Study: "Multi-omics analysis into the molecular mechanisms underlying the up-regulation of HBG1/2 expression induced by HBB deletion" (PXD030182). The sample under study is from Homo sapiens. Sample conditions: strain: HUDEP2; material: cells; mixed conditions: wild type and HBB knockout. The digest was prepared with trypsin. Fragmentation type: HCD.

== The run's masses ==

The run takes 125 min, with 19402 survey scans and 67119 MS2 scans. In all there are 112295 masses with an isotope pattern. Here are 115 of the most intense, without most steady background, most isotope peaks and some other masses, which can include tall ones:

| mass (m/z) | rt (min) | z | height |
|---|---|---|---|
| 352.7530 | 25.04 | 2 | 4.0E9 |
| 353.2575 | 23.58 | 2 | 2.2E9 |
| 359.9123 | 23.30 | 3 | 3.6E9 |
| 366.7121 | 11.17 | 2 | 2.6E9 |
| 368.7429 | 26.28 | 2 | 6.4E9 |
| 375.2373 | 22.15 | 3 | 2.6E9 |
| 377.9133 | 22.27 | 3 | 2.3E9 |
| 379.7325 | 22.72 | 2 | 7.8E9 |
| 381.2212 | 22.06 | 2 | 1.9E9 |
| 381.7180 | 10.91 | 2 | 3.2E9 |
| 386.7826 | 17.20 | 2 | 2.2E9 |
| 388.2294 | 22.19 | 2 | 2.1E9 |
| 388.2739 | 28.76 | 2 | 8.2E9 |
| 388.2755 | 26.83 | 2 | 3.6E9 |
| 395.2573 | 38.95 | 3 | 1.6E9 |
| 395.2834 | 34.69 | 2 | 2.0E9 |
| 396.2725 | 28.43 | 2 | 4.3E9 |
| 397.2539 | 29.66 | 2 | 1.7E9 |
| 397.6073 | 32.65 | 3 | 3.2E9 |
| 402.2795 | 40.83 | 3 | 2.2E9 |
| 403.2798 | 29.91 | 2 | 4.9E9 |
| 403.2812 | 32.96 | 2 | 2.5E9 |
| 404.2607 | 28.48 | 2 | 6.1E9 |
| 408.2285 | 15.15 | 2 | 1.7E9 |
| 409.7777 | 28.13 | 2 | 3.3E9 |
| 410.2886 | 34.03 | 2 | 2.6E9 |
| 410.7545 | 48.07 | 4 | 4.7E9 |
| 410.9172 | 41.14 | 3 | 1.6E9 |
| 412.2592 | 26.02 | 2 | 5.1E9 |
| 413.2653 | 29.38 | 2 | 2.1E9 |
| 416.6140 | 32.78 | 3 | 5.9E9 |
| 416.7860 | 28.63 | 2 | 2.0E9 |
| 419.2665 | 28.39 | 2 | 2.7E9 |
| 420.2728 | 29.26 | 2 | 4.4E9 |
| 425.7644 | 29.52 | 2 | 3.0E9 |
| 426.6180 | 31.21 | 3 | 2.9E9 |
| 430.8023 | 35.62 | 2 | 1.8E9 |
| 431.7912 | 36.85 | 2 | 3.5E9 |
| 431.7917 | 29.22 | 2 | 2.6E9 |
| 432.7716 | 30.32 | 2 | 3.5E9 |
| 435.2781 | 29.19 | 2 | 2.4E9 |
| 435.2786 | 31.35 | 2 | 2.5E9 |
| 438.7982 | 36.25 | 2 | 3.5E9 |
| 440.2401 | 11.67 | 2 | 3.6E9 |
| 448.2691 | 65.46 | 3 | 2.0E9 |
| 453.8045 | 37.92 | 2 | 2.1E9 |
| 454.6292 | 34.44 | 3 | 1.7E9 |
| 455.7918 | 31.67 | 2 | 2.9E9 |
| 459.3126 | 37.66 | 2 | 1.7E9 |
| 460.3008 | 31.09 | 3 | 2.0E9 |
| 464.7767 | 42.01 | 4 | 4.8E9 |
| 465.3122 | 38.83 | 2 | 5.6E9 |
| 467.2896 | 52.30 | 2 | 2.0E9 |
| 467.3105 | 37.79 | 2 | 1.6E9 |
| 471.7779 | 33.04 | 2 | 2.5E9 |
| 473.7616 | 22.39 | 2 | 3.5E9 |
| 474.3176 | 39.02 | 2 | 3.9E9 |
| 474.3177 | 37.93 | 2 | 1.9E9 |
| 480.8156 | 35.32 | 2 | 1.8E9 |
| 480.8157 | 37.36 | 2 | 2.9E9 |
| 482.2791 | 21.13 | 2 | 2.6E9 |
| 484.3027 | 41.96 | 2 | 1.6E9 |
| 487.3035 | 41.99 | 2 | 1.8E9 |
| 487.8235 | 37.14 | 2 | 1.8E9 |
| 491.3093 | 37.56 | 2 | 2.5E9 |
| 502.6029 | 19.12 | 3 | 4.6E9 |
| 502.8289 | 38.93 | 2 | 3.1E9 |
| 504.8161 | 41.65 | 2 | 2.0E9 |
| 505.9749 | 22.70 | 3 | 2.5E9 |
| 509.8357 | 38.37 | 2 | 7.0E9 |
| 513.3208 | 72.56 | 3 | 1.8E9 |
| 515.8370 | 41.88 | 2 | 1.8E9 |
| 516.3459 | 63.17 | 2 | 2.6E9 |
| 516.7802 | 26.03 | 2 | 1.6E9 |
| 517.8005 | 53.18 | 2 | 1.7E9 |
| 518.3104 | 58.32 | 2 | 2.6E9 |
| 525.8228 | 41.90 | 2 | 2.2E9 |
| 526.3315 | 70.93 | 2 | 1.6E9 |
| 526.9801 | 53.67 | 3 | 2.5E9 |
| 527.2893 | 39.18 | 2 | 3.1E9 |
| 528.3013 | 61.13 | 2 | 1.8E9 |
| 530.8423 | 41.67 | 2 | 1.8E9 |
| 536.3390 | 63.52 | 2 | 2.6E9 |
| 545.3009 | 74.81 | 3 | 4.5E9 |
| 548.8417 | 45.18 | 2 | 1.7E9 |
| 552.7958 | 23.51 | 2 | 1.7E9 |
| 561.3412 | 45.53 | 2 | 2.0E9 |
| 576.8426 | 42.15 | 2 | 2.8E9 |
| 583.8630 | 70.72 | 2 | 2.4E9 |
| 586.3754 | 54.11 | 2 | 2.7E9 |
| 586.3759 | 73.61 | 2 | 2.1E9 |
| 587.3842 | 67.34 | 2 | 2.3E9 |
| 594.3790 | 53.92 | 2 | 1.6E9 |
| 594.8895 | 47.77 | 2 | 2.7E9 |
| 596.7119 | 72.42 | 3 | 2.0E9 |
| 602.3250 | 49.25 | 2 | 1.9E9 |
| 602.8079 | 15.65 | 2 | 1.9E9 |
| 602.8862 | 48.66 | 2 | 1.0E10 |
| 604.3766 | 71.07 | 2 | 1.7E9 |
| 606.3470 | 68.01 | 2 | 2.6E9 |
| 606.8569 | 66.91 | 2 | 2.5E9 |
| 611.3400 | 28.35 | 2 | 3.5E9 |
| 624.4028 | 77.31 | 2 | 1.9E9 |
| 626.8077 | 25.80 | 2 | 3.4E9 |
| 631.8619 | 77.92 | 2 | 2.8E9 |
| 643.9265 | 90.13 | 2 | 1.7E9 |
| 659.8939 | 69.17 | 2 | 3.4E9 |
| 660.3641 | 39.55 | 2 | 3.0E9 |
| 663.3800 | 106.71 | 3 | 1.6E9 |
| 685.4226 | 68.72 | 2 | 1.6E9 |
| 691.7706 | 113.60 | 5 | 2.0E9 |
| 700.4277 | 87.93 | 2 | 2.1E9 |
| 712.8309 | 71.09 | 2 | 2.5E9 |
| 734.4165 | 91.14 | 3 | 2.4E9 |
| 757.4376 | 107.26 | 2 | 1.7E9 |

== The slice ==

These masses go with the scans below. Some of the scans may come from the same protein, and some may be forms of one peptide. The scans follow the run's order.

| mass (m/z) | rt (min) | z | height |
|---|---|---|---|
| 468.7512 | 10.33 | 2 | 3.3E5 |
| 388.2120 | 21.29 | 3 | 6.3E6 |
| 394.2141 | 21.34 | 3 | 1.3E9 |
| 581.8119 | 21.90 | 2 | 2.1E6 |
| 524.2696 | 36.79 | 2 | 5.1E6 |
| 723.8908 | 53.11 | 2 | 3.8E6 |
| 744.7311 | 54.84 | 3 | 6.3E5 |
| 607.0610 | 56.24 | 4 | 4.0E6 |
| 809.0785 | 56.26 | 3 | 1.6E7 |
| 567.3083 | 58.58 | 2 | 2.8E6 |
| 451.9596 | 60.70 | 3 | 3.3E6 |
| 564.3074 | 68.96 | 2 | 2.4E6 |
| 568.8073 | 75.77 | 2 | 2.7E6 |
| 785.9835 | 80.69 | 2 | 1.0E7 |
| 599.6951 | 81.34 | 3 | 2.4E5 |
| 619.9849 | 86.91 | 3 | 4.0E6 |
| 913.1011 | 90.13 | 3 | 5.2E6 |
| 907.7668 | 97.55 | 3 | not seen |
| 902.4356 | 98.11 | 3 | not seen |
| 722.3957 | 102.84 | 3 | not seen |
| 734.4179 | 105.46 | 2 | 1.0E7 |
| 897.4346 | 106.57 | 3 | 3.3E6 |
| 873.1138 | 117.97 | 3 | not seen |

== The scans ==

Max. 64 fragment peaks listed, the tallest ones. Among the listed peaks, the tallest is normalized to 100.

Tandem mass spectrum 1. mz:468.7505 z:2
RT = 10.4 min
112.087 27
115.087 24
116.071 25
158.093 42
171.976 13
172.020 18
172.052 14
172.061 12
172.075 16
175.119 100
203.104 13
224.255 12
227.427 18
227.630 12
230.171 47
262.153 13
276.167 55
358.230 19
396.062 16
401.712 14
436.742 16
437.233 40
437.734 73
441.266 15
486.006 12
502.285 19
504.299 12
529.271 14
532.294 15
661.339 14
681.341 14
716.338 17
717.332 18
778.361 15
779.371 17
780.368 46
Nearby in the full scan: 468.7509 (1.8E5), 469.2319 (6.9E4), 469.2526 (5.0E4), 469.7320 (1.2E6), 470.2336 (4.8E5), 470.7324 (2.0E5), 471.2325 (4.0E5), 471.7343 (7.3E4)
Fragment assignments: no ion series assigned
Top candidate: not identified

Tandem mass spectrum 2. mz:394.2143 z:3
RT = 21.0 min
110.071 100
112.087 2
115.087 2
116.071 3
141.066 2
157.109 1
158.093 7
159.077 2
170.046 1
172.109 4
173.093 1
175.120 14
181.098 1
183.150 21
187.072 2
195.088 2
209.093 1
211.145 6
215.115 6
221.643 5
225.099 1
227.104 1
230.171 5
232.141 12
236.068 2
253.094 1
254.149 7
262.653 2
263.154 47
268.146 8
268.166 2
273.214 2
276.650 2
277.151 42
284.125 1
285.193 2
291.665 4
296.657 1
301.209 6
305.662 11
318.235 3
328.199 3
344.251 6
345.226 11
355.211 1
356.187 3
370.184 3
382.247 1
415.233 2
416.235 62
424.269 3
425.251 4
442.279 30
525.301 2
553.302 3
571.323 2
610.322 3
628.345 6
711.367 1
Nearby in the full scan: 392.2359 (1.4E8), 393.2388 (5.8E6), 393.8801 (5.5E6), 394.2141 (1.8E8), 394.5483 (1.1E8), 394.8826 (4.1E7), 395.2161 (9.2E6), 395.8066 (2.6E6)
Fragment assignments: 110.071 (Imm-H) | 416.235 (b2) | 277.151 (b3^2) | 442.279 (y4) | 183.150 (PI-CO internal) | 175.120 (y1) | 232.141 (y2) | 345.226 (y3) | 305.662 (b4^2) | 268.146 (b3-H2O^2) | 158.093 (y1-NH3) | 215.115 (y2-NH3) | 628.345 (y6) | 211.145 (PI internal) | 301.209 (b1) | 221.643 (y4^2) | 230.171 (intact tag) | 425.251 (y4-NH3) | 610.322 (b4) | 328.199 (y3-NH3) | 424.269 (y4-H2O) | 370.184 (b5^2) | 273.214 (a1) | 112.087 (Imm-R-NH3) | 187.072 (GE internal) | 159.077 (GE-CO internal) | 268.166 (PIG internal) | 525.301 (a3) | 571.323 (y5) | 195.088 (HG internal) | 227.104 (EP internal) | 296.657 (b4-H2O^2) | 284.125 (GEP internal) | 209.093 (EP-H2O internal) | 225.099 (DH-CO internal) | 157.109 (y1-H2O) | 253.094 (DH internal)
Top candidate: [TMT6plex]-ADHGEPIGR
Posterior probability: 99%
Source protein: Heat shock protein HSP 90-beta (HSP90AB1, P08238) (or a close relative)

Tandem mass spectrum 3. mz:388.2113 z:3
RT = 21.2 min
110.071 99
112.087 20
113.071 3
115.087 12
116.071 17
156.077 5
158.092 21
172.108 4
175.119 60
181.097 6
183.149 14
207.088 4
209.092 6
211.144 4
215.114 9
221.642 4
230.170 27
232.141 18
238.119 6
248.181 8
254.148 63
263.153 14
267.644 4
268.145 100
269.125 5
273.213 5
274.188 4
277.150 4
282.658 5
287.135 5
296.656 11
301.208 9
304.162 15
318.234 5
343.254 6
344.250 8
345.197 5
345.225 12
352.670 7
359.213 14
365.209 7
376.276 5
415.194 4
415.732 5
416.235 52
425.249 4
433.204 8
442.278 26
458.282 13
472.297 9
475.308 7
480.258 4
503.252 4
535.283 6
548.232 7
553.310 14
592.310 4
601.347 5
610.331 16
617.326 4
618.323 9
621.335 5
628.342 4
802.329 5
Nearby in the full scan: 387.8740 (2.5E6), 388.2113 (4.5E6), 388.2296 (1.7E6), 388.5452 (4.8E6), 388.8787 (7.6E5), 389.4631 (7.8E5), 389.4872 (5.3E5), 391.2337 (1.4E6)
Fragment assignments: 268.145 (b3-H2O^2) | 110.071 (Imm-H) | 175.119 (y1) | 416.235 (b2) | 230.170 (intact tag) | 442.278 (y4) | 158.092 (y1-NH3) | 112.087 (Imm-R-NH3) | 232.141 (y2) | 610.331 (y6) | 183.149 (PI-CO internal) | 553.310 (y5) | 345.225 (y3) | 296.656 (b4-H2O^2) | 215.114 (y2-NH3) | 301.208 (b1) | 181.097 (E[Dehydrated]P-CO internal) | 535.283 (b3-H2O) | 209.092 (E[Dehydrated]P internal) | 273.213 (a1) | 221.642 (y4^2) | 211.144 (PI internal) | 277.150 (b3^2) | 592.310 (b4-H2O) | 425.249 (y4-NH3)
Top candidate: [TMT6plex]-ADHGE[Dehydrated]PIGR
Posterior probability: 40%
Runners-up: [TMT6plex]-AD[Dehydrated]HGEPIGR [15%]
Same sequence; the site is what is uncertain.
Source protein: Heat shock protein HSP 90-beta (HSP90AB1, P08238) (or a close relative), if the peptide is right

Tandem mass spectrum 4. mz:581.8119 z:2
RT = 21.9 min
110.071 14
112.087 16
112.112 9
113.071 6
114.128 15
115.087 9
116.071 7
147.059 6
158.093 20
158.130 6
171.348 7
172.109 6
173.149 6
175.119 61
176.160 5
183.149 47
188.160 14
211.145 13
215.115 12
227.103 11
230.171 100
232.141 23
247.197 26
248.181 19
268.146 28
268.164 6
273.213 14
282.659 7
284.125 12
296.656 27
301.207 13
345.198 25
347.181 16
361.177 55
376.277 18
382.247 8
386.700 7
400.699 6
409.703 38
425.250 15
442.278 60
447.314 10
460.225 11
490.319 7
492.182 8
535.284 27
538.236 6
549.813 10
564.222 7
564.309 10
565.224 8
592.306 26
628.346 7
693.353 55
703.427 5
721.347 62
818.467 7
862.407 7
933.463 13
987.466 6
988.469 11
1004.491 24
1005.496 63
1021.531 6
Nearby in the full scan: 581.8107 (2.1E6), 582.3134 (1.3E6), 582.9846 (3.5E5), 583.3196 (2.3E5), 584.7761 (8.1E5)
Relative to scan 2, this peptide measures about 18.01 Da lighter. Shared peaks include scan 2's b1, y1, y2, y4 and y6. Moved by the same mass, divided by the ion's charge: that scan's b4 to 592.306, b4^2 to 296.656, b5^2 to 361.177.
Fragment assignments: 230.171 (intact tag) | 721.347 (b5) | 175.119 (y1) | 442.278 (y4) | 693.353 (a5) | 361.177 (b5^2) | 183.149 (PI-CO internal) | 409.703 (b6^2) | 535.284 (b3) | 296.656 (b4^2) | 592.306 (b4) | 232.141 (y2) | 158.093 (y1-NH3) | 112.087 (Imm-R-NH3) | 425.250 (y4-NH3) | 110.071 (Imm-H) | 273.213 (a1) | 211.145 (PI internal) | 301.207 (b1) | 215.115 (y2-NH3) | 284.125 (GEP internal) | 227.103 (EP internal) | 564.309 (a4) | 628.346 (y6) | 400.699 (b6-H2O^2) | 268.164 (PIG internal)
Top candidate: [TMT6plex]-AD[Dehydrated]HGEPIGR
Posterior probability: 90%
Source protein: Heat shock protein HSP 90-beta (HSP90AB1, P08238) (or a close relative)

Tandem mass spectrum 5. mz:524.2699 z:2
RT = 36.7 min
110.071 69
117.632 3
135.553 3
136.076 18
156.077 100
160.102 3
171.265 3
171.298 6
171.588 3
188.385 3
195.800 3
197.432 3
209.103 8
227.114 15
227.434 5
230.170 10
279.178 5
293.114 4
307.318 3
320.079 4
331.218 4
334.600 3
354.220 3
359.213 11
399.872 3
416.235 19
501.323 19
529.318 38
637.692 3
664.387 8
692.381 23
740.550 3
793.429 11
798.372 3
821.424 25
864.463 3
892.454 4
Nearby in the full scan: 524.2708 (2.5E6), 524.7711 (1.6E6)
Fragment assignments: 156.077 (y1) | 110.071 (Imm-H) | 529.318 (b3) | 821.424 (b5) | 692.381 (b4) | 501.323 (a3) | 416.235 (b2) | 136.076 (Imm-Y) | 227.114 (y2) | 793.429 (a5) | 359.213 (b1) | 230.170 (intact tag) | 664.387 (a4) | 209.103 (y2-H2O) | 293.114 (YE internal) | 331.218 (a1) | 892.454 (b6) | 864.463 (a6)
Top candidate: [TMT6plex]-EGIYEAH
Posterior probability: 98%
Source protein: H(+)/Cl(-) exchange transporter 3 (CLCN3, P51790) (or a close relative)

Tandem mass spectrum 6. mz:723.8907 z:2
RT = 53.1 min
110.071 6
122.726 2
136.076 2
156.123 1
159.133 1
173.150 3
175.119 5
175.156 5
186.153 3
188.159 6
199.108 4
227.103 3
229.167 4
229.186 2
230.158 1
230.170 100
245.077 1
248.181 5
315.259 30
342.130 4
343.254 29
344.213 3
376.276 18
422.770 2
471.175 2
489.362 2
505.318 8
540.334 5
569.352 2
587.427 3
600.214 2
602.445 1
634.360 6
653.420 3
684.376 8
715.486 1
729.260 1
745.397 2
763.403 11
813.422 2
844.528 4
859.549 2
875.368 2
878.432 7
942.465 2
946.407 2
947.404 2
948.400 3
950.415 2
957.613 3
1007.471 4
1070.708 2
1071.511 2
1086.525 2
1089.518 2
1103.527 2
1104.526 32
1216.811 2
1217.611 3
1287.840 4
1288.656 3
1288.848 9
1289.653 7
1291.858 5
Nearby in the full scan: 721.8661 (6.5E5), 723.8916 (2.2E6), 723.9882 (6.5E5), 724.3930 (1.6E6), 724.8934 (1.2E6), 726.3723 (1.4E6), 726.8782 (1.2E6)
Fragment assignments: 230.170 (intact tag) | 1104.526 (y7) | 315.259 (a1) | 343.254 (b1) | 376.276 (y1) | 763.403 (y4) | 684.376 (b4) | 505.318 (y2) | 878.432 (y5) | 634.360 (y3) | 342.130 (PED internal) | 199.108 (PE-CO internal) | 1007.471 (y6) | 227.103 (PE internal) | 600.214 (PEDEE internal) | 471.175 (PEDE internal) | 569.352 (b3) | 942.465 (b6) | 813.422 (b5) | 1071.511 (b7) | 745.397 (y4-H2O) | 1086.525 (y7-H2O) | 245.077 (ED internal) | 729.260 (PEDEEE internal)
Top candidate: [TMT6plex]-LPEDEEEK[TMT6plex]
Posterior probability: 99%
Source protein: Heat shock protein HSP 90-beta (HSP90AB1, P08238) (or a close relative)

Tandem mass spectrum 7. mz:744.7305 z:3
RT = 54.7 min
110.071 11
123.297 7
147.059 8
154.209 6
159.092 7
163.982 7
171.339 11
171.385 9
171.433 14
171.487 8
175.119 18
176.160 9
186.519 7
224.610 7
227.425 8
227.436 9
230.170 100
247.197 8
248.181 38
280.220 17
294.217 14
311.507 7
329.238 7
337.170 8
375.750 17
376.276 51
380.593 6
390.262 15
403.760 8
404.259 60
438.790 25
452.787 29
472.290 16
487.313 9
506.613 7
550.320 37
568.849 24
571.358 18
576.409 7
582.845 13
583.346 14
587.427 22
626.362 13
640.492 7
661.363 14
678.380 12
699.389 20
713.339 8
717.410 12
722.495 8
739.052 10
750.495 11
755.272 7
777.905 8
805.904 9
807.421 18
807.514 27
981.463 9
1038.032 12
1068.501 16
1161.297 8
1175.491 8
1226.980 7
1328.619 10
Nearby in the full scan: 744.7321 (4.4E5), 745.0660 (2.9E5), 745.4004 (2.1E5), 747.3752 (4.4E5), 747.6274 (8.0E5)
Fragment assignments: 230.170 (intact tag) | 404.259 (b3^2) | 376.276 (y1) | 550.320 (y2) | 452.787 (b4^2) | 807.514 (b3) | 587.427 (b1) | 807.421 (y4) | 375.750 (b2^2) | 1068.501 (y6) | 294.217 (b1^2) | 583.346 (b6^2 13C) | 661.363 (y3-NH3) | 626.362 (b7^2) | 582.845 (b6^2) | 678.380 (y3) | 750.495 (b2) | 1328.619 (y8) | 739.052 (precursor-NH3^3) | 981.463 (y5) | 713.339 (y9^2) | 722.495 (a2) | 777.905 (b9^2)
Top candidate: [+229.1629]-K[+229.1629]YGPPYSC[+71.0371]EQC[+71.0371]K[+229.1629]
Posterior probability: 90%
Source protein: Protein FAM76A (FAM76A, Q8TAV0)

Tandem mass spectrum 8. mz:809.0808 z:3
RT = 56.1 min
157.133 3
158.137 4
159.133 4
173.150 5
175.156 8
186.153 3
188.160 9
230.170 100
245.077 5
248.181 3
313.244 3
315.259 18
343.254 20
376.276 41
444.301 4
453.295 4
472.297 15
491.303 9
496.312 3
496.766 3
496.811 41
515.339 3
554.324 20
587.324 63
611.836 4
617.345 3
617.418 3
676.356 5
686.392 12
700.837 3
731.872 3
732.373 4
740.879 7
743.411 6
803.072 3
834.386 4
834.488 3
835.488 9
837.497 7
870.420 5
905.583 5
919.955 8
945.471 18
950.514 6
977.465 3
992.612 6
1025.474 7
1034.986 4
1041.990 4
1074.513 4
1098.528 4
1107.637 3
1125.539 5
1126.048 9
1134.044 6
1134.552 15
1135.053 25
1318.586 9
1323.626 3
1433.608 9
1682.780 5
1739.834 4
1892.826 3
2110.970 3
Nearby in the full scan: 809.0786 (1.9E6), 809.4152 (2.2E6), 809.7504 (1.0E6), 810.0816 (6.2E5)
Fragment assignments: 230.170 (intact tag) | 587.324 (b3) | 376.276 (y1) | 496.811 (y5^2) | 343.254 (b1) | 554.324 (y6^2) | 315.259 (a1) | 945.471 (b7) | 472.297 (b2) | 686.392 (b4) | 491.303 (y2) | 1433.608 (b11) | 1318.586 (b10) | 919.955 (y13^2) | 740.879 (y9^2) | 1025.474 (b15^2) | 992.612 (y5) | 743.411 (b5) | 905.583 (y4) | 870.420 (y12^2) | 245.077 (ED internal) | 676.356 (y8^2) | 611.836 (y7^2) | 444.301 (a2) | 1041.990 (y15^2) | 732.373 (y9-NH3^2) | 1739.834 (y12) | 1074.513 (b8) | 453.295 (y4^2) | 803.072 (precursor-H2O^3) | 977.465 (y14^2) | 1107.637 (y6) | 617.345 (DSGK[TMT6plex] internal) | 731.872 (y9-H2O^2)
Top candidate: [TMT6plex]-IEDVGSDEEDDSGK[TMT6plex]DK[TMT6plex]
Posterior probability: 99%
Source protein: Heat shock protein HSP 90-beta (HSP90AB1, P08238) (or a close relative)

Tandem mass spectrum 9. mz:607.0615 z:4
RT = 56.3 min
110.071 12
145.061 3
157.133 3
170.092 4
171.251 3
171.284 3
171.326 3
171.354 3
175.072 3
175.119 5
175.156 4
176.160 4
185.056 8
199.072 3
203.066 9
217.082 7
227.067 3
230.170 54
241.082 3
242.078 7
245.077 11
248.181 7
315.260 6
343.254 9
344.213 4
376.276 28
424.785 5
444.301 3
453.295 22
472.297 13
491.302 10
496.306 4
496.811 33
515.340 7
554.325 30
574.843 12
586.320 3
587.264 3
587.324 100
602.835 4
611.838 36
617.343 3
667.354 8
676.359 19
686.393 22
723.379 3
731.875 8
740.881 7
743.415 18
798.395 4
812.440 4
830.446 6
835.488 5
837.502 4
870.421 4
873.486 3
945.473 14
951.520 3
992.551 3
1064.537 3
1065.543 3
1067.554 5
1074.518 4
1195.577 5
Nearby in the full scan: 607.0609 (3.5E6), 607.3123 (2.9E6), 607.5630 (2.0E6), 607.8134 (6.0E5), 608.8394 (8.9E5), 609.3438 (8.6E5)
Same neutral mass as scan 8, in a different charge state and at about the same time. The peaks in common include that scan's y2, y4^2, y5^2, y6^2, y7^2, y8^2, y9^2 and y12^2.
Fragment assignments: 587.324 (b3) | 230.170 (intact tag) | 611.838 (y7^2) | 496.811 (y5^2) | 554.325 (y6^2) | 376.276 (y1) | 453.295 (y4^2) | 686.393 (b4) | 676.359 (y8^2) | 743.415 (b5) | 945.473 (b7) | 472.297 (b2) | 245.077 (ED internal) | 491.302 (y2) | 343.254 (b1) | 203.066 (SD internal) | 667.354 (y8-H2O^2) | 185.056 (SD-H2O internal) | 731.875 (y9-H2O^2) | 740.881 (y9^2) | 217.082 (ED-CO internal) | 315.260 (a1) | 830.446 (b6) | 424.785 (y3^2) | 798.395 (y10^2) | 602.835 (y7-H2O^2) | 1074.518 (b8) | 812.440 (b6-H2O) | 870.421 (y12^2) | 145.061 (GS internal) | 175.072 (SD-CO internal) | 444.301 (a2) | 227.067 (ED-H2O internal) | 617.343 (DSGK[TMT6plex] internal)
Top candidate: [TMT6plex]-IEDVGSDEEDDSGK[TMT6plex]DK[TMT6plex]
Posterior probability: 99%
Source protein: Heat shock protein HSP 90-beta (HSP90AB1, P08238) (or a close relative)

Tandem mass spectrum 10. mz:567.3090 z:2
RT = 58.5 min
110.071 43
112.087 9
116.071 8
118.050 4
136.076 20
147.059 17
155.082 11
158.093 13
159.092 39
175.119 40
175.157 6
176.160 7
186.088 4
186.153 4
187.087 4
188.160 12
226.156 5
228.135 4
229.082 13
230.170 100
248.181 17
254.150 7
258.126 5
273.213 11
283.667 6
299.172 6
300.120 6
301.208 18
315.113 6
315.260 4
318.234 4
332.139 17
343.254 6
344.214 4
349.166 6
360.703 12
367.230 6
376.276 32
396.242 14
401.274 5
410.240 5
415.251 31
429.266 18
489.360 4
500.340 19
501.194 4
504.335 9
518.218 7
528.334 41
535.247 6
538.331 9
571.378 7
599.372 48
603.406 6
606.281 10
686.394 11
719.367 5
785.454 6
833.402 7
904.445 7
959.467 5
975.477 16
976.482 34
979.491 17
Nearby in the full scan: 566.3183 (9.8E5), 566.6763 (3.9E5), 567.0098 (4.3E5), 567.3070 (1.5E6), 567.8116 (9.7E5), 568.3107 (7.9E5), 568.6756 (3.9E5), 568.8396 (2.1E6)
Fragment assignments: 230.170 (intact tag) | 599.372 (b4) | 528.334 (b3) | 175.119 (y1) | 159.092 (Imm-W) | 415.251 (b2) | 500.340 (a3) | 301.208 (b1) | 332.139 (y2-NH3) | 158.093 (y1-NH3) | 273.213 (a1) | 606.281 (y4) | 112.087 (Imm-R-NH3) | 571.378 (a4) | 833.402 (y6) | 518.218 (y3-NH3) | 299.172 (NIA internal) | 349.166 (y2) | 785.454 (b5) | 535.247 (y3) | 719.367 (y5)
Top candidate: [+229.1629]-ANIAWC[+71.0371]R
Posterior probability: 90%
Source protein: H(+)/Cl(-) exchange transporter 3 (CLCN3, P51790)

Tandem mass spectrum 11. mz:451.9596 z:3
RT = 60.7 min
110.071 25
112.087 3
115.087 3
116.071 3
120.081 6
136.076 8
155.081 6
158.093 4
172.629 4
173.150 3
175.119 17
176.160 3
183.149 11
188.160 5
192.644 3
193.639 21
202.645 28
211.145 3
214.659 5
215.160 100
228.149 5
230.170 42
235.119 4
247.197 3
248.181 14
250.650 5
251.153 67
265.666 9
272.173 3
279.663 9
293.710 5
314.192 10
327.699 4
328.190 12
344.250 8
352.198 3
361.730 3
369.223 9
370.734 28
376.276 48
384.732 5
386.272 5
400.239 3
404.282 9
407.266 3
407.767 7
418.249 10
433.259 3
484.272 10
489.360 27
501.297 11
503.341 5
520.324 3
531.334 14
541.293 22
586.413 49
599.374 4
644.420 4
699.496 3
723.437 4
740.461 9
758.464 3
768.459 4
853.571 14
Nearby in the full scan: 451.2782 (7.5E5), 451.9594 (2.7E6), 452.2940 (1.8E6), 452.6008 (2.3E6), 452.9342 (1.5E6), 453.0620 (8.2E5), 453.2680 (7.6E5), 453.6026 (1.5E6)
Fragment assignments: 251.153 (b2^2) | 586.413 (y3) | 376.276 (y1) | 230.170 (intact tag) | 489.360 (y2) | 541.293 (b3-NH3) | 193.639 (b1^2) | 853.571 (y6) | 328.190 (b4^2) | 183.149 (PL-CO internal) | 501.297 (b2) | 484.272 (b2-NH3) | 279.663 (b3^2) | 740.461 (a5) | 155.081 (GP internal) | 386.272 (b1) | 293.710 (y3^2) | 384.732 (b5^2) | 768.459 (b5) | 433.259 (b6^2) | 112.087 (Imm-R-NH3) | 699.496 (y4) | 211.145 (PL internal)
Top candidate: [TMT6plex]-RN[Deamidated]GPLPLK[TMT6plex]
Posterior probability: 99%
Source protein: Polycomb complex protein BMI-1 (BMI1, P35226) (or a close relative)

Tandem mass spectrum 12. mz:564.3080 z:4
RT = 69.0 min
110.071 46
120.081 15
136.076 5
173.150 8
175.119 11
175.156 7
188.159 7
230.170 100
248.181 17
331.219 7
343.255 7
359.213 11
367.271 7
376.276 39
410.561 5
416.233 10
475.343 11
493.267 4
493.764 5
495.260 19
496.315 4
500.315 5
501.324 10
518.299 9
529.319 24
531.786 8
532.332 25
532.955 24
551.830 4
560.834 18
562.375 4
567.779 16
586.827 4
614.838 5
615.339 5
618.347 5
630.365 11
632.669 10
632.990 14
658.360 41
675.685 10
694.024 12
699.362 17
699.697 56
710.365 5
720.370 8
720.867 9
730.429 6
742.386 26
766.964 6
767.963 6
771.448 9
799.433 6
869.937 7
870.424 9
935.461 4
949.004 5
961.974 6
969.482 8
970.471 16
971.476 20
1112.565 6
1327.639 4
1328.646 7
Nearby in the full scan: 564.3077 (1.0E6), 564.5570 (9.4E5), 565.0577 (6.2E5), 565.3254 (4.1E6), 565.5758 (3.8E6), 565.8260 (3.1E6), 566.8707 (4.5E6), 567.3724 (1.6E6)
Fragment assignments: 230.170 (intact tag) | 658.360 (b4) | 376.276 (y1) | 742.386 (y8^2) | 532.955 (y9^3) | 529.319 (b3) | 495.260 (y8^3) | 560.834 (y5^2) | 630.365 (a4) | 359.213 (b1) | 416.233 (b2) | 632.669 (y12^3) | 501.324 (a3) | 771.448 (b5) | 367.271 (y2^2) | 331.219 (a1) | 618.347 (y6^2) | 551.830 (y5-H2O^2) | 496.315 (y4^2)
Top candidate: [TMT6plex]-EGLELPEDEEEK[TMT6plex]K[TMT6plex] and a sodium ion in place of a proton (+21.982 Da), position not fixed by the fragments
Posterior probability: 90%
Source protein: Heat shock protein HSP 90-beta (HSP90AB1, P08238) (or a close relative)

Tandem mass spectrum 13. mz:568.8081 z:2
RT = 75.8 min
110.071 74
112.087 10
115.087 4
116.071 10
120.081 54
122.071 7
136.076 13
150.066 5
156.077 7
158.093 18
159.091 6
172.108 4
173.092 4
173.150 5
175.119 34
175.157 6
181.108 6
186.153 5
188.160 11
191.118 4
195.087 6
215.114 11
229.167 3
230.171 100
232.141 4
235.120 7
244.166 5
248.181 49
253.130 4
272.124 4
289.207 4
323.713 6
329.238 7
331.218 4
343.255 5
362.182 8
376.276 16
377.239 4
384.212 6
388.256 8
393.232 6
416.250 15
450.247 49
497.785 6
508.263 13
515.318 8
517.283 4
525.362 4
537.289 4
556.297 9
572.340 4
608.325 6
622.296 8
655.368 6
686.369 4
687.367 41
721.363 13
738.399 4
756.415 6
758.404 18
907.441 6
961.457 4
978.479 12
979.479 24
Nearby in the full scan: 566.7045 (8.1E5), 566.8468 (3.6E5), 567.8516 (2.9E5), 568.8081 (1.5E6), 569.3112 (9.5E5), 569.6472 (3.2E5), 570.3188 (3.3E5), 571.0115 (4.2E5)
Fragment assignments: 230.171 (intact tag) | 120.081 (Imm-F) | 450.247 (y4) | 687.367 (b4) | 175.119 (y1) | 158.093 (y1-NH3) | 758.404 (b5) | 416.250 (b1) | 721.363 (y7) | 215.114 (y2-NH3) | 112.087 (Imm-R-NH3) | 622.296 (y6) | 388.256 (a1) | 362.182 (y3-NH3) | 515.318 (b2) | 159.091 (Imm-W) | 272.124 (VGD internal) | 232.141 (y2) | 572.340 (b3)
Top candidate: [TMT6plex]-WVGDAFGR
Posterior probability: 99%
Source protein: H(+)/Cl(-) exchange transporter 3 (CLCN3, P51790)

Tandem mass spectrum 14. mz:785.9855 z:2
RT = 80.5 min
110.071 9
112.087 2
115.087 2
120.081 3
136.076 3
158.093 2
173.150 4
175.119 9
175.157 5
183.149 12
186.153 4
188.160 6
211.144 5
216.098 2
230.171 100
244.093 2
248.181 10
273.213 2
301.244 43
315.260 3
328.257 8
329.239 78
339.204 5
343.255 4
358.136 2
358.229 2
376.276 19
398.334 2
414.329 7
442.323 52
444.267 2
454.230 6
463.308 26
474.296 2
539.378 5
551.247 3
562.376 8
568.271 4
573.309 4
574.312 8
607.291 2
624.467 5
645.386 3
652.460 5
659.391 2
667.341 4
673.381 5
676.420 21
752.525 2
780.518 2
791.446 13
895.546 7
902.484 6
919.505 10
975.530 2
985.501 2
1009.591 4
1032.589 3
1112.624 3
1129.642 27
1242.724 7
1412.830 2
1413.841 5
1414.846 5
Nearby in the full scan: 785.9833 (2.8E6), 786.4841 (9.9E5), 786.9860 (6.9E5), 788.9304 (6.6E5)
Fragment assignments: 230.171 (intact tag) | 329.239 (b1) | 442.323 (b2) | 301.244 (a1) | 1129.642 (y8) | 463.308 (y2) | 676.420 (y4) | 376.276 (y1) | 791.446 (y5) | 183.149 (LP-CO internal) | 919.505 (y6) | 562.376 (y3) | 895.546 (b6) | 414.329 (a2) | 1242.724 (y9) | 902.484 (y6-NH3) | 454.230 (PIQD internal) | 211.144 (LP internal) | 652.460 (b4) | 339.204 (PIQ internal) | 539.378 (b3) | 624.467 (a4) | 1009.591 (b7) | 568.271 (PIQDN internal) | 667.341 (PIQDNV internal) | 1112.624 (y8-NH3) | 1032.589 (y7) | 780.518 (b5) | 358.136 (QDN internal) | 244.093 (QD internal) | 659.391 (y4-NH3) | 752.525 (a5) | 216.098 (QD-CO internal)
Top candidate: [TMT6plex]-VLPIQDNVSK[TMT6plex]
Posterior probability: 99%
Source protein: Protein FAM114A2 (FAM114A2, Q9NRY5)

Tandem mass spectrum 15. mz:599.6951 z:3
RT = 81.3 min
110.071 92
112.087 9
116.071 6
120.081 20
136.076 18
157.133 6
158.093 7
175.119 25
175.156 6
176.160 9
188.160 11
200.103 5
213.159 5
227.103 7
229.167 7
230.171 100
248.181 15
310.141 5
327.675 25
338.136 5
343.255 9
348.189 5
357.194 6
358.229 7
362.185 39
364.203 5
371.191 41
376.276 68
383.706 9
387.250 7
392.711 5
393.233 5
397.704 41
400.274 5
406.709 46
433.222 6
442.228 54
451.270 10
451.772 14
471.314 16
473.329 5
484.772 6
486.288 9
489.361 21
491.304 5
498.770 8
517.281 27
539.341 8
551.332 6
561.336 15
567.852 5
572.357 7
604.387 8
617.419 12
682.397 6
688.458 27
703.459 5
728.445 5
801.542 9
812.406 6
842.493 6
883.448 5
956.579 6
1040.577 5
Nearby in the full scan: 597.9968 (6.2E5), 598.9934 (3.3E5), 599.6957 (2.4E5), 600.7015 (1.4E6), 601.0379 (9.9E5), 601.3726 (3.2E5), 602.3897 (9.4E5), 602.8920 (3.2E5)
Fragment assignments: 230.171 (intact tag) | 110.071 (Imm-H) | 376.276 (y1) | 442.228 (b7^2) | 406.709 (b6^2) | 371.191 (b5^2) | 397.704 (b6-H2O^2) | 362.185 (b5-H2O^2) | 517.281 (b3) | 688.458 (y4) | 327.675 (b4^2) | 489.361 (y2) | 617.419 (y3) | 801.542 (y5) | 498.770 (b8^2) | 433.222 (b7-H2O^2) | 812.406 (b6) | 200.103 (AQ internal) | 883.448 (b7)
Top candidate: [TMT6plex]-DTAHSAALLAQLK[TMT6plex]
Posterior probability: 99%
Source protein: Kelch repeat and BTB domain-containing protein 6 (KBTBD6, Q86V97) (or a close relative)

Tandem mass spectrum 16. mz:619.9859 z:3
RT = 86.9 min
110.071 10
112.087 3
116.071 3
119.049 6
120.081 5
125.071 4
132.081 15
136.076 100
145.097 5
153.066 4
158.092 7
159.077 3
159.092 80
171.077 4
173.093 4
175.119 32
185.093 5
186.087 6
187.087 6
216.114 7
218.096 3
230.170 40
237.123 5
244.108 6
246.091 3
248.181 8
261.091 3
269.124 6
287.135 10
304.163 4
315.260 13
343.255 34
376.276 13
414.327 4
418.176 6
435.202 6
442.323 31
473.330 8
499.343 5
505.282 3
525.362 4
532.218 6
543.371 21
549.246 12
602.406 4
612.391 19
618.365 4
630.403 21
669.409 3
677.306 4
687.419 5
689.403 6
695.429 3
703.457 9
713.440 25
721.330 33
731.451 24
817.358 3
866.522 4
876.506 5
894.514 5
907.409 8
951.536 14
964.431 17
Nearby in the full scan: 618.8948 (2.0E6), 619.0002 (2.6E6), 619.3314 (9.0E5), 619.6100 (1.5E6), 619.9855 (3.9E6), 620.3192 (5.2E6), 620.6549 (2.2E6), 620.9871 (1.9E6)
Fragment assignments: 136.076 (Imm-Y) | 159.092 (Imm-W) | 230.170 (intact tag) | 343.255 (b1) | 721.330 (y6) | 175.119 (y1) | 442.323 (b2) | 713.440 (b5-H2O) | 731.451 (b5) | 543.371 (b3) | 630.403 (b4) | 612.391 (b4-H2O) | 964.431 (y8) | 951.536 (b7) | 315.260 (a1) | 549.246 (y4) | 287.135 (y2-NH3) | 703.457 (a5) | 907.409 (y7) | 216.114 (GW-CO internal) | 158.092 (y1-NH3) | 244.108 (GW internal) | 418.176 (y3-NH3) | 532.218 (y4-NH3) | 186.087 (AN internal) | 435.202 (y3) | 145.097 (TA-CO internal) | 894.514 (b6) | 876.506 (b6-H2O) | 525.362 (b3-H2O) | 304.163 (y2) | 602.406 (a4) | 866.522 (a6) | 414.327 (a2) | 173.093 (TA internal) | 246.091 (NM internal) | 218.096 (NM-CO internal) | 112.087 (Imm-R-NH3) | 261.091 (ME internal)
Top candidate: [TMT6plex]-IVTSTYGWTANMER
Posterior probability: 99%
Source protein: Heat shock protein HSP 90-beta (HSP90AB1, P08238) (or a close relative)

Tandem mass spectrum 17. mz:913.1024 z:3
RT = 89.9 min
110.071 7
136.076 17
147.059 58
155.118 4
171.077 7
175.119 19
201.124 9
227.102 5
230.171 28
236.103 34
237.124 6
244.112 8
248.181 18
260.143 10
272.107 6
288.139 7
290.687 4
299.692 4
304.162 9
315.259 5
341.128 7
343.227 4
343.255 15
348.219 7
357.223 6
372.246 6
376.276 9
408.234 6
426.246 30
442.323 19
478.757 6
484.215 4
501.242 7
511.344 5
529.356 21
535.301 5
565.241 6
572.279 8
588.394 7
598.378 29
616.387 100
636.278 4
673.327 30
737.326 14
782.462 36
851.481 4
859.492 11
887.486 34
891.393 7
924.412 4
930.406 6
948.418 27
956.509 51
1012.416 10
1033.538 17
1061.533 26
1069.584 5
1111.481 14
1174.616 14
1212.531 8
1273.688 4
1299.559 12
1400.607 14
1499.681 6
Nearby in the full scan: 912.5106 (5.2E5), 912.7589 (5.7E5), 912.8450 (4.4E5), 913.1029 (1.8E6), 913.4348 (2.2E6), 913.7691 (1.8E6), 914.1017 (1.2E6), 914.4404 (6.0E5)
Fragment assignments: 616.387 (b4) | 887.486 (b6) | 673.327 (y6-CH4SO) | 598.378 (b4-H2O) | 230.171 (intact tag) | 948.418 (y8-CH4SO) | 1061.533 (b7) | 529.356 (b3) | 175.119 (y1) | 442.323 (b2) | 136.076 (Imm-Y) | 1033.538 (a7) | 343.255 (b1) | 1111.481 (y9-CH4SO) | 1400.607 (y12-CH4SO) | 1174.616 (b8) | 737.326 (y6) | 1299.559 (y11-CH4SO) | 859.492 (a6) | 1012.416 (y8) | 304.162 (y2) | 572.279 (y5-CH4SO) | 1212.531 (y10-CH4SO) | 588.394 (a4) | 891.393 (y7-CH4SO) | 501.242 (y4-CH4SO) | 565.241 (y4) | 1499.681 (y13-CH4SO) | 511.344 (b3-H2O) | 315.259 (a1) | 636.278 (y5) | 1273.688 (b9)
Top candidate: [+229.1629]-LVSSPC[+71.0371]C[+71.0371]IVTSTYGW[+31.9898]TANM[+15.9949]ER
Posterior probability: 40%
Source protein: Heat shock protein HSP 90-beta (HSP90AB1, P08238), if the peptide is right

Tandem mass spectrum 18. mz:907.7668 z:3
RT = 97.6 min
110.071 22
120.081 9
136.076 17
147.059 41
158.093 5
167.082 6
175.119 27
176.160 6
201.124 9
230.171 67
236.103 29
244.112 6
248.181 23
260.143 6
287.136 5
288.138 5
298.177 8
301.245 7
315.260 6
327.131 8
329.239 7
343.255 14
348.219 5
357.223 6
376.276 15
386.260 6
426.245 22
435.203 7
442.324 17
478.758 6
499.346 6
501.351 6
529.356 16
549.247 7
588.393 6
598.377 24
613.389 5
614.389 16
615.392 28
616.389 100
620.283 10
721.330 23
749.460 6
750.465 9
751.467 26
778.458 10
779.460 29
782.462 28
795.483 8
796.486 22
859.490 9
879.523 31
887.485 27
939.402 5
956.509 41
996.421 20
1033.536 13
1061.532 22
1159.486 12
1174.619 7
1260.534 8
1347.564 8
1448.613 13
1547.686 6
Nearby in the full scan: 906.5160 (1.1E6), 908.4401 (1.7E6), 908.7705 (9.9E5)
Fragment assignments: 616.389 (b4) | 230.171 (intact tag) | 175.119 (y1) | 887.485 (b6) | 598.377 (b4-H2O) | 721.330 (y6) | 1061.532 (b7) | 996.421 (y8) | 136.076 (Imm-Y) | 442.324 (b2) | 529.356 (b3) | 343.255 (b1) | 1448.613 (y12) | 1033.536 (a7) | 1159.486 (y9) | 620.283 (y5) | 859.490 (a6) | 201.124 (VT internal) | 1347.564 (y11) | 1260.534 (y10) | 1174.619 (b8) | 549.247 (y4) | 435.203 (y3) | 260.143 (C[+71.0371]I-CO internal) | 315.260 (a1) | 1547.686 (y13) | 588.393 (a4) | 288.138 (C[+71.0371]I internal) | 287.136 (y2-NH3) | 158.093 (y1-NH3) | 939.402 (y7)
Top candidate: [+229.1629]-LVSSPC[+71.0371]C[+71.0371]IVTSTYGW[+31.9898]TANMER
Posterior probability: 40%
Source protein: Heat shock protein HSP 90-beta (HSP90AB1, P08238), if the peptide is right

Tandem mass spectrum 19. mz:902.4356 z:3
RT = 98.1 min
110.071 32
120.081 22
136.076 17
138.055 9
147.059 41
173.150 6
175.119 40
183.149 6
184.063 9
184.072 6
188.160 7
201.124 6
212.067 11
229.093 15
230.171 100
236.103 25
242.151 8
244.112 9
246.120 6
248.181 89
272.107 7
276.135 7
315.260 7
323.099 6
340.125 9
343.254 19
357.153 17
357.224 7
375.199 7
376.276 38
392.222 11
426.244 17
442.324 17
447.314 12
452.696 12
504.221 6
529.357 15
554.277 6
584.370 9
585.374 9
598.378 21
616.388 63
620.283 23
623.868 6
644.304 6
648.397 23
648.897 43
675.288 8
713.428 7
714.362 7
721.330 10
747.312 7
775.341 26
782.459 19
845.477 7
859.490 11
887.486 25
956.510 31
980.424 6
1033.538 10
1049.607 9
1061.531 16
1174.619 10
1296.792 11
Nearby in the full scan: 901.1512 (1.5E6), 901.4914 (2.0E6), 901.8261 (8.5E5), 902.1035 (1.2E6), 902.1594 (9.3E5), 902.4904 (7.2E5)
Against scan 16, the neutral mass is about 847.35 Da heavier. Recurring here: scan 16's b1, b2, y1 and y6.
Fragment assignments: 230.171 (intact tag) | 616.388 (b4) | 175.119 (y1) | 887.486 (b6) | 620.283 (y5) | 598.378 (b4-H2O) | 343.254 (b1) | 136.076 (Imm-Y) | 442.324 (b2) | 1061.531 (b7) | 529.357 (b3) | 859.490 (a6) | 1033.538 (a7) | 1174.619 (b8) | 721.330 (y6) | 315.260 (a1) | 980.424 (y8)
Top candidate: [+229.1629]-LVSSPC[+71.0371]C[+71.0371]IVTSTYGW[+15.9949]TANMER
Posterior probability: 65%
Runners-up: [+229.1629]-LVSSPC[+71.0371]C[+71.0371]IVTSTYGWTANM[+15.9949]ER [20%]
Same sequence; the site is what is uncertain.
Source protein: Heat shock protein HSP 90-beta (HSP90AB1, P08238)

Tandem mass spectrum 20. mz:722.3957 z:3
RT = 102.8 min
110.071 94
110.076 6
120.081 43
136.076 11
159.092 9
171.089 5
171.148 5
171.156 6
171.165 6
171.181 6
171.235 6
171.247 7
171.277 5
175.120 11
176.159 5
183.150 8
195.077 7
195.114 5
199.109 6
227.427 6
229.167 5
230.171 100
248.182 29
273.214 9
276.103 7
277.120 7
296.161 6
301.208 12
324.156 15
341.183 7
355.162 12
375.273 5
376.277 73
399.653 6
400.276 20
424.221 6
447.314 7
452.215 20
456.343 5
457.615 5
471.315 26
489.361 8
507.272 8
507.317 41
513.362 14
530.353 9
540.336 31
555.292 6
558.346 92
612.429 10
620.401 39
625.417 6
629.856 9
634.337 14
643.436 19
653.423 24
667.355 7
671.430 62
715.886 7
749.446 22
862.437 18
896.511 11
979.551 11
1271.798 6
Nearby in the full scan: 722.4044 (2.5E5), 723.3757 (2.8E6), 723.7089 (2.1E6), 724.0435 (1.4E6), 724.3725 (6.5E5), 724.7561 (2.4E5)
Fragment assignments: 230.171 (intact tag) | 558.346 (b4) | 376.277 (y1) | 671.430 (b5) | 120.081 (Imm-F) | 507.317 (y2) | 620.401 (y3) | 540.336 (b4-H2O) | 471.315 (b3) | 653.423 (b5-H2O) | 749.446 (y4) | 452.215 (PPEQ internal) | 400.276 (b2) | 643.436 (a5) | 324.156 (PPE internal) | 355.162 (PEQ internal) | 301.208 (b1) | 979.551 (y6-CH4SO) | 896.511 (y5) | 530.353 (a4) | 273.214 (a1) | 277.120 (FE internal) | 276.103 (QM[Oxidation] internal) | 195.114 (PP internal)
Top candidate: [TMT6plex]-AVASLPPEQM[Oxidation]FELMK[TMT6plex]
Posterior probability: 99%
Source protein: Cleavage stimulation factor subunit 2 tau variant (CSTF2T, Q9H0L4) (or a close relative)

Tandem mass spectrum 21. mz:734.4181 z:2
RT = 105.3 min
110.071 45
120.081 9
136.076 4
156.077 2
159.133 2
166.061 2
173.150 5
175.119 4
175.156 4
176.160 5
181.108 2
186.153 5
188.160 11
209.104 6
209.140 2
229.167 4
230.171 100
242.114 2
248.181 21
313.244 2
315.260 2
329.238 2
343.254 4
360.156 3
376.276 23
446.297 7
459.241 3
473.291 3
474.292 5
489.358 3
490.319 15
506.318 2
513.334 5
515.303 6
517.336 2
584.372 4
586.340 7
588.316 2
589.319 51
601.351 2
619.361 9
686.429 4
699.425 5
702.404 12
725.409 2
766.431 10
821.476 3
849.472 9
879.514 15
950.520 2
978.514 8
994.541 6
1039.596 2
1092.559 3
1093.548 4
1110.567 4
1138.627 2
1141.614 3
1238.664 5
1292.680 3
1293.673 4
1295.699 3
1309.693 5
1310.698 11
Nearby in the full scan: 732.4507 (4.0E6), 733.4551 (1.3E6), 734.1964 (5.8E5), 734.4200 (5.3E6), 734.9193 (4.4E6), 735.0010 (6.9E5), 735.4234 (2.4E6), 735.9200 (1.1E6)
Fragment assignments: 230.171 (intact tag) | 589.319 (b3) | 376.276 (y1) | 490.319 (y2) | 879.514 (y5) | 702.404 (b4) | 766.431 (y4) | 120.081 (Imm-F) | 849.472 (b5) | 619.361 (y3) | 978.514 (b6) | 446.297 (a2) | 994.541 (y6) | 474.292 (b2) | 821.476 (a5) | 1092.559 (b7) | 1141.614 (y7) | 473.291 (y2-NH3) | 950.520 (a6) | 725.409 (precursor-H2O^2) | 601.351 (y3-H2O)
Top candidate: [TMT6plex]-PFDLFENK[TMT6plex]
Posterior probability: 99%
Source protein: Heat shock protein HSP 90-beta (HSP90AB1, P08238) (or a close relative)

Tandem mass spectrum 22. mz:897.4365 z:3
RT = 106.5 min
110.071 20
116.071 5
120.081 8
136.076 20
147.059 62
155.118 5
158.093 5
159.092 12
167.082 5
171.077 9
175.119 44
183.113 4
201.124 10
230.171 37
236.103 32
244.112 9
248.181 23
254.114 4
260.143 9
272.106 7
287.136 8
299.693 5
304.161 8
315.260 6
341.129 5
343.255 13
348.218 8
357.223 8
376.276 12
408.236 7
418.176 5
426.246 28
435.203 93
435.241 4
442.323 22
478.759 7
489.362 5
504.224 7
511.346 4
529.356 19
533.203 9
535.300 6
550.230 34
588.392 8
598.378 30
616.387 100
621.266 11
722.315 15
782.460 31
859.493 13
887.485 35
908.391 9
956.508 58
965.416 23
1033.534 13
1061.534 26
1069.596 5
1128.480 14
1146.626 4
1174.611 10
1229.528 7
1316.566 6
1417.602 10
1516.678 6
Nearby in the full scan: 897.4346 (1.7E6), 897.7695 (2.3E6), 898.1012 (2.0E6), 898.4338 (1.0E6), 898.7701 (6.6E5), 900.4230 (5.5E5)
Compared with scan 16, the neutral mass is about 832.35 Da heavier. The peaks in common include scan 16's b1, b2, y1, y2 and y3.
Fragment assignments: 616.387 (b4) | 435.203 (y3) | 175.119 (y1) | 230.171 (intact tag) | 887.485 (b6) | 550.230 (y4) | 598.378 (b4-H2O) | 1061.534 (b7) | 965.416 (y8) | 442.323 (b2) | 136.076 (Imm-Y) | 529.356 (b3) | 722.315 (y6) | 1128.480 (y9) | 343.255 (b1) | 859.493 (a6) | 1033.534 (a7) | 159.092 (Imm-W) | 621.266 (y5) | 1417.602 (y12) | 1174.611 (b8) | 201.124 (VT internal) | 244.112 (PC[+71.0371]-CO internal) | 908.391 (y7) | 533.203 (y4-NH3) | 588.392 (a4) | 304.161 (y2) | 287.136 (y2-NH3) | 1229.528 (y10) | 272.106 (PC[+71.0371] internal) | 315.260 (a1) | 1316.566 (y11) | 1516.678 (y13) | 418.176 (y3-NH3) | 158.093 (y1-NH3) | 511.346 (b3-H2O) | 1146.626 (a8) | 183.113 (VT-H2O internal)
Top candidate: [+229.1629]-LVSSPC[+71.0371]C[+71.0371]IVTSTYGWTAN[+0.9840]MER
Posterior probability: 90%
Source protein: Heat shock protein HSP 90-beta (HSP90AB1, P08238)

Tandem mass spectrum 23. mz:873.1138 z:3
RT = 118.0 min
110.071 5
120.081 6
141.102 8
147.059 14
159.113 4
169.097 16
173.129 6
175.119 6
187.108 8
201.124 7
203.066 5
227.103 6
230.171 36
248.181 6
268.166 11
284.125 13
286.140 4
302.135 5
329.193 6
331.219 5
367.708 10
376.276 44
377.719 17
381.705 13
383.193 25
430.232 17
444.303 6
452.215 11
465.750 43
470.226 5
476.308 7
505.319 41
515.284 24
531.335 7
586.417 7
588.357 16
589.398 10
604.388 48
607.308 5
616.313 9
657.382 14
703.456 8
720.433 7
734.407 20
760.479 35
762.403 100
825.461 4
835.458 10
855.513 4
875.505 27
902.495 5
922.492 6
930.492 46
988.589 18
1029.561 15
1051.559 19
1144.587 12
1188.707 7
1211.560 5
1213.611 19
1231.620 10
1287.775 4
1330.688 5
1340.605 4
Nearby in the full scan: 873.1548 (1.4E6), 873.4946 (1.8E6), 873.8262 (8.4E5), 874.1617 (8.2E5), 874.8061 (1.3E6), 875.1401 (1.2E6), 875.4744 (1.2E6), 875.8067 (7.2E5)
Fragment assignments: 230.171 (intact tag) | 1051.559 (y8) | 835.458 (b5) | 589.398 (b3) | 476.308 (b2) | 720.433 (b4) | 120.081 (Imm-F) | 922.492 (b6) | 175.119 (y1) | 1211.560 (b8) | 825.461 (y6) | 1340.605 (b9)
Top candidate: [+229.1629]-VFIMDSC[+71.0371]DELIPEYLNFIR
Posterior probability: 90%
Source protein: Heat shock protein HSP 90-beta (HSP90AB1, P08238)

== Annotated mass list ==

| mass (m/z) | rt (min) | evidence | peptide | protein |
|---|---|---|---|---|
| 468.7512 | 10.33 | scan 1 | not assigned | - |
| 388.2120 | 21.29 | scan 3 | [TMT6plex]-ADHGE[Dehydrated]PIGR (only a guess) | HSP90AB1 (or a close relative), if the peptide is right |
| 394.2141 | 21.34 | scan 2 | [TMT6plex]-ADHGEPIGR | HSP90AB1 (or a close relative) |
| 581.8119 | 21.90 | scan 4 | [TMT6plex]-AD[Dehydrated]HGEPIGR | HSP90AB1 (or a close relative) |
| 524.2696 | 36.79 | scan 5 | [TMT6plex]-EGIYEAH | CLCN3 (or a close relative) |
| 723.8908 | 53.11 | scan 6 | [TMT6plex]-LPEDEEEK[TMT6plex] | HSP90AB1 (or a close relative) |
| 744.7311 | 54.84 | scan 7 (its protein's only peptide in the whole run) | [+229.1629]-K[+229.1629]YGPPYSC[+71.0371]EQC[+71.0371]K[+229.1629] | FAM76A (rests on one peptide) |
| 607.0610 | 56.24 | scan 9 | [TMT6plex]-IEDVGSDEEDDSGK[TMT6plex]DK[TMT6plex] | HSP90AB1 (or a close relative) |
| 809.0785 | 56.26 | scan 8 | [TMT6plex]-IEDVGSDEEDDSGK[TMT6plex]DK[TMT6plex] | HSP90AB1 (or a close relative) |
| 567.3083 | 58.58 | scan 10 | [+229.1629]-ANIAWC[+71.0371]R | CLCN3 |
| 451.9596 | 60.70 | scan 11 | [TMT6plex]-RN[Deamidated]GPLPLK[TMT6plex] | BMI1 (or a close relative) |
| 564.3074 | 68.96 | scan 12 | [TMT6plex]-EGLELPEDEEEK[TMT6plex]K[TMT6plex] plus a sodium ion in place of a proton (+21.982 Da), site not determined | HSP90AB1 (or a close relative) |
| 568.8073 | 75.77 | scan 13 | [TMT6plex]-WVGDAFGR | CLCN3 |
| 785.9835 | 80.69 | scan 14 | [TMT6plex]-VLPIQDNVSK[TMT6plex] | FAM114A2 |
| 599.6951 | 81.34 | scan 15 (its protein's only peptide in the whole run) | [TMT6plex]-DTAHSAALLAQLK[TMT6plex] | KBTBD6 (or a close relative) (rests on one peptide) |
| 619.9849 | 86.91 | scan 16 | [TMT6plex]-IVTSTYGWTANMER | HSP90AB1 (or a close relative) |
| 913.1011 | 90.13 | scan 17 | [+229.1629]-LVSSPC[+71.0371]C[+71.0371]IVTSTYGW[+31.9898]TANM[+15.9949]ER (only a guess) | HSP90AB1, if the peptide is right |
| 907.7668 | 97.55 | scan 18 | [+229.1629]-LVSSPC[+71.0371]C[+71.0371]IVTSTYGW[+31.9898]TANMER (only a guess) | HSP90AB1, if the peptide is right |
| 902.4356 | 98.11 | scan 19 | [+229.1629]-LVSSPC[+71.0371]C[+71.0371]IVTSTYGW[+15.9949]TANMER (site uncertain) | HSP90AB1 |
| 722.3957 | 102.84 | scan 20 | [TMT6plex]-AVASLPPEQM[Oxidation]FELMK[TMT6plex] | CSTF2T (or a close relative) |
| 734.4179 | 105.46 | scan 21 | [TMT6plex]-PFDLFENK[TMT6plex] | HSP90AB1 (or a close relative) |
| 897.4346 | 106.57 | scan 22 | [+229.1629]-LVSSPC[+71.0371]C[+71.0371]IVTSTYGWTAN[+0.9840]MER | HSP90AB1 |
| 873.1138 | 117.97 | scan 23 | [+229.1629]-VFIMDSC[+71.0371]DELIPEYLNFIR | HSP90AB1 |

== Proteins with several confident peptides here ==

- Scans 2, 4, 6, 8, 9, 12, 16, 19, 21, 22 and 23: 8 peptides of Heat shock protein HSP 90-beta (HSP90AB1, P08238). These scans cover residues 169-177, 250-265, 340-347, 360-378, 539-551 and 584-604 of its 724 residues. 6 of the peptides could also come from a close relative. Scans 3, 17 and 18 may belong here too.
- Scans 5, 10 and 13: 3 peptides of H(+)/Cl(-) exchange transporter 3 (CLCN3, P51790). These scans cover residues 410-416 and 619-633 of its 818 residues. 1 of the peptides could also come from a close relative.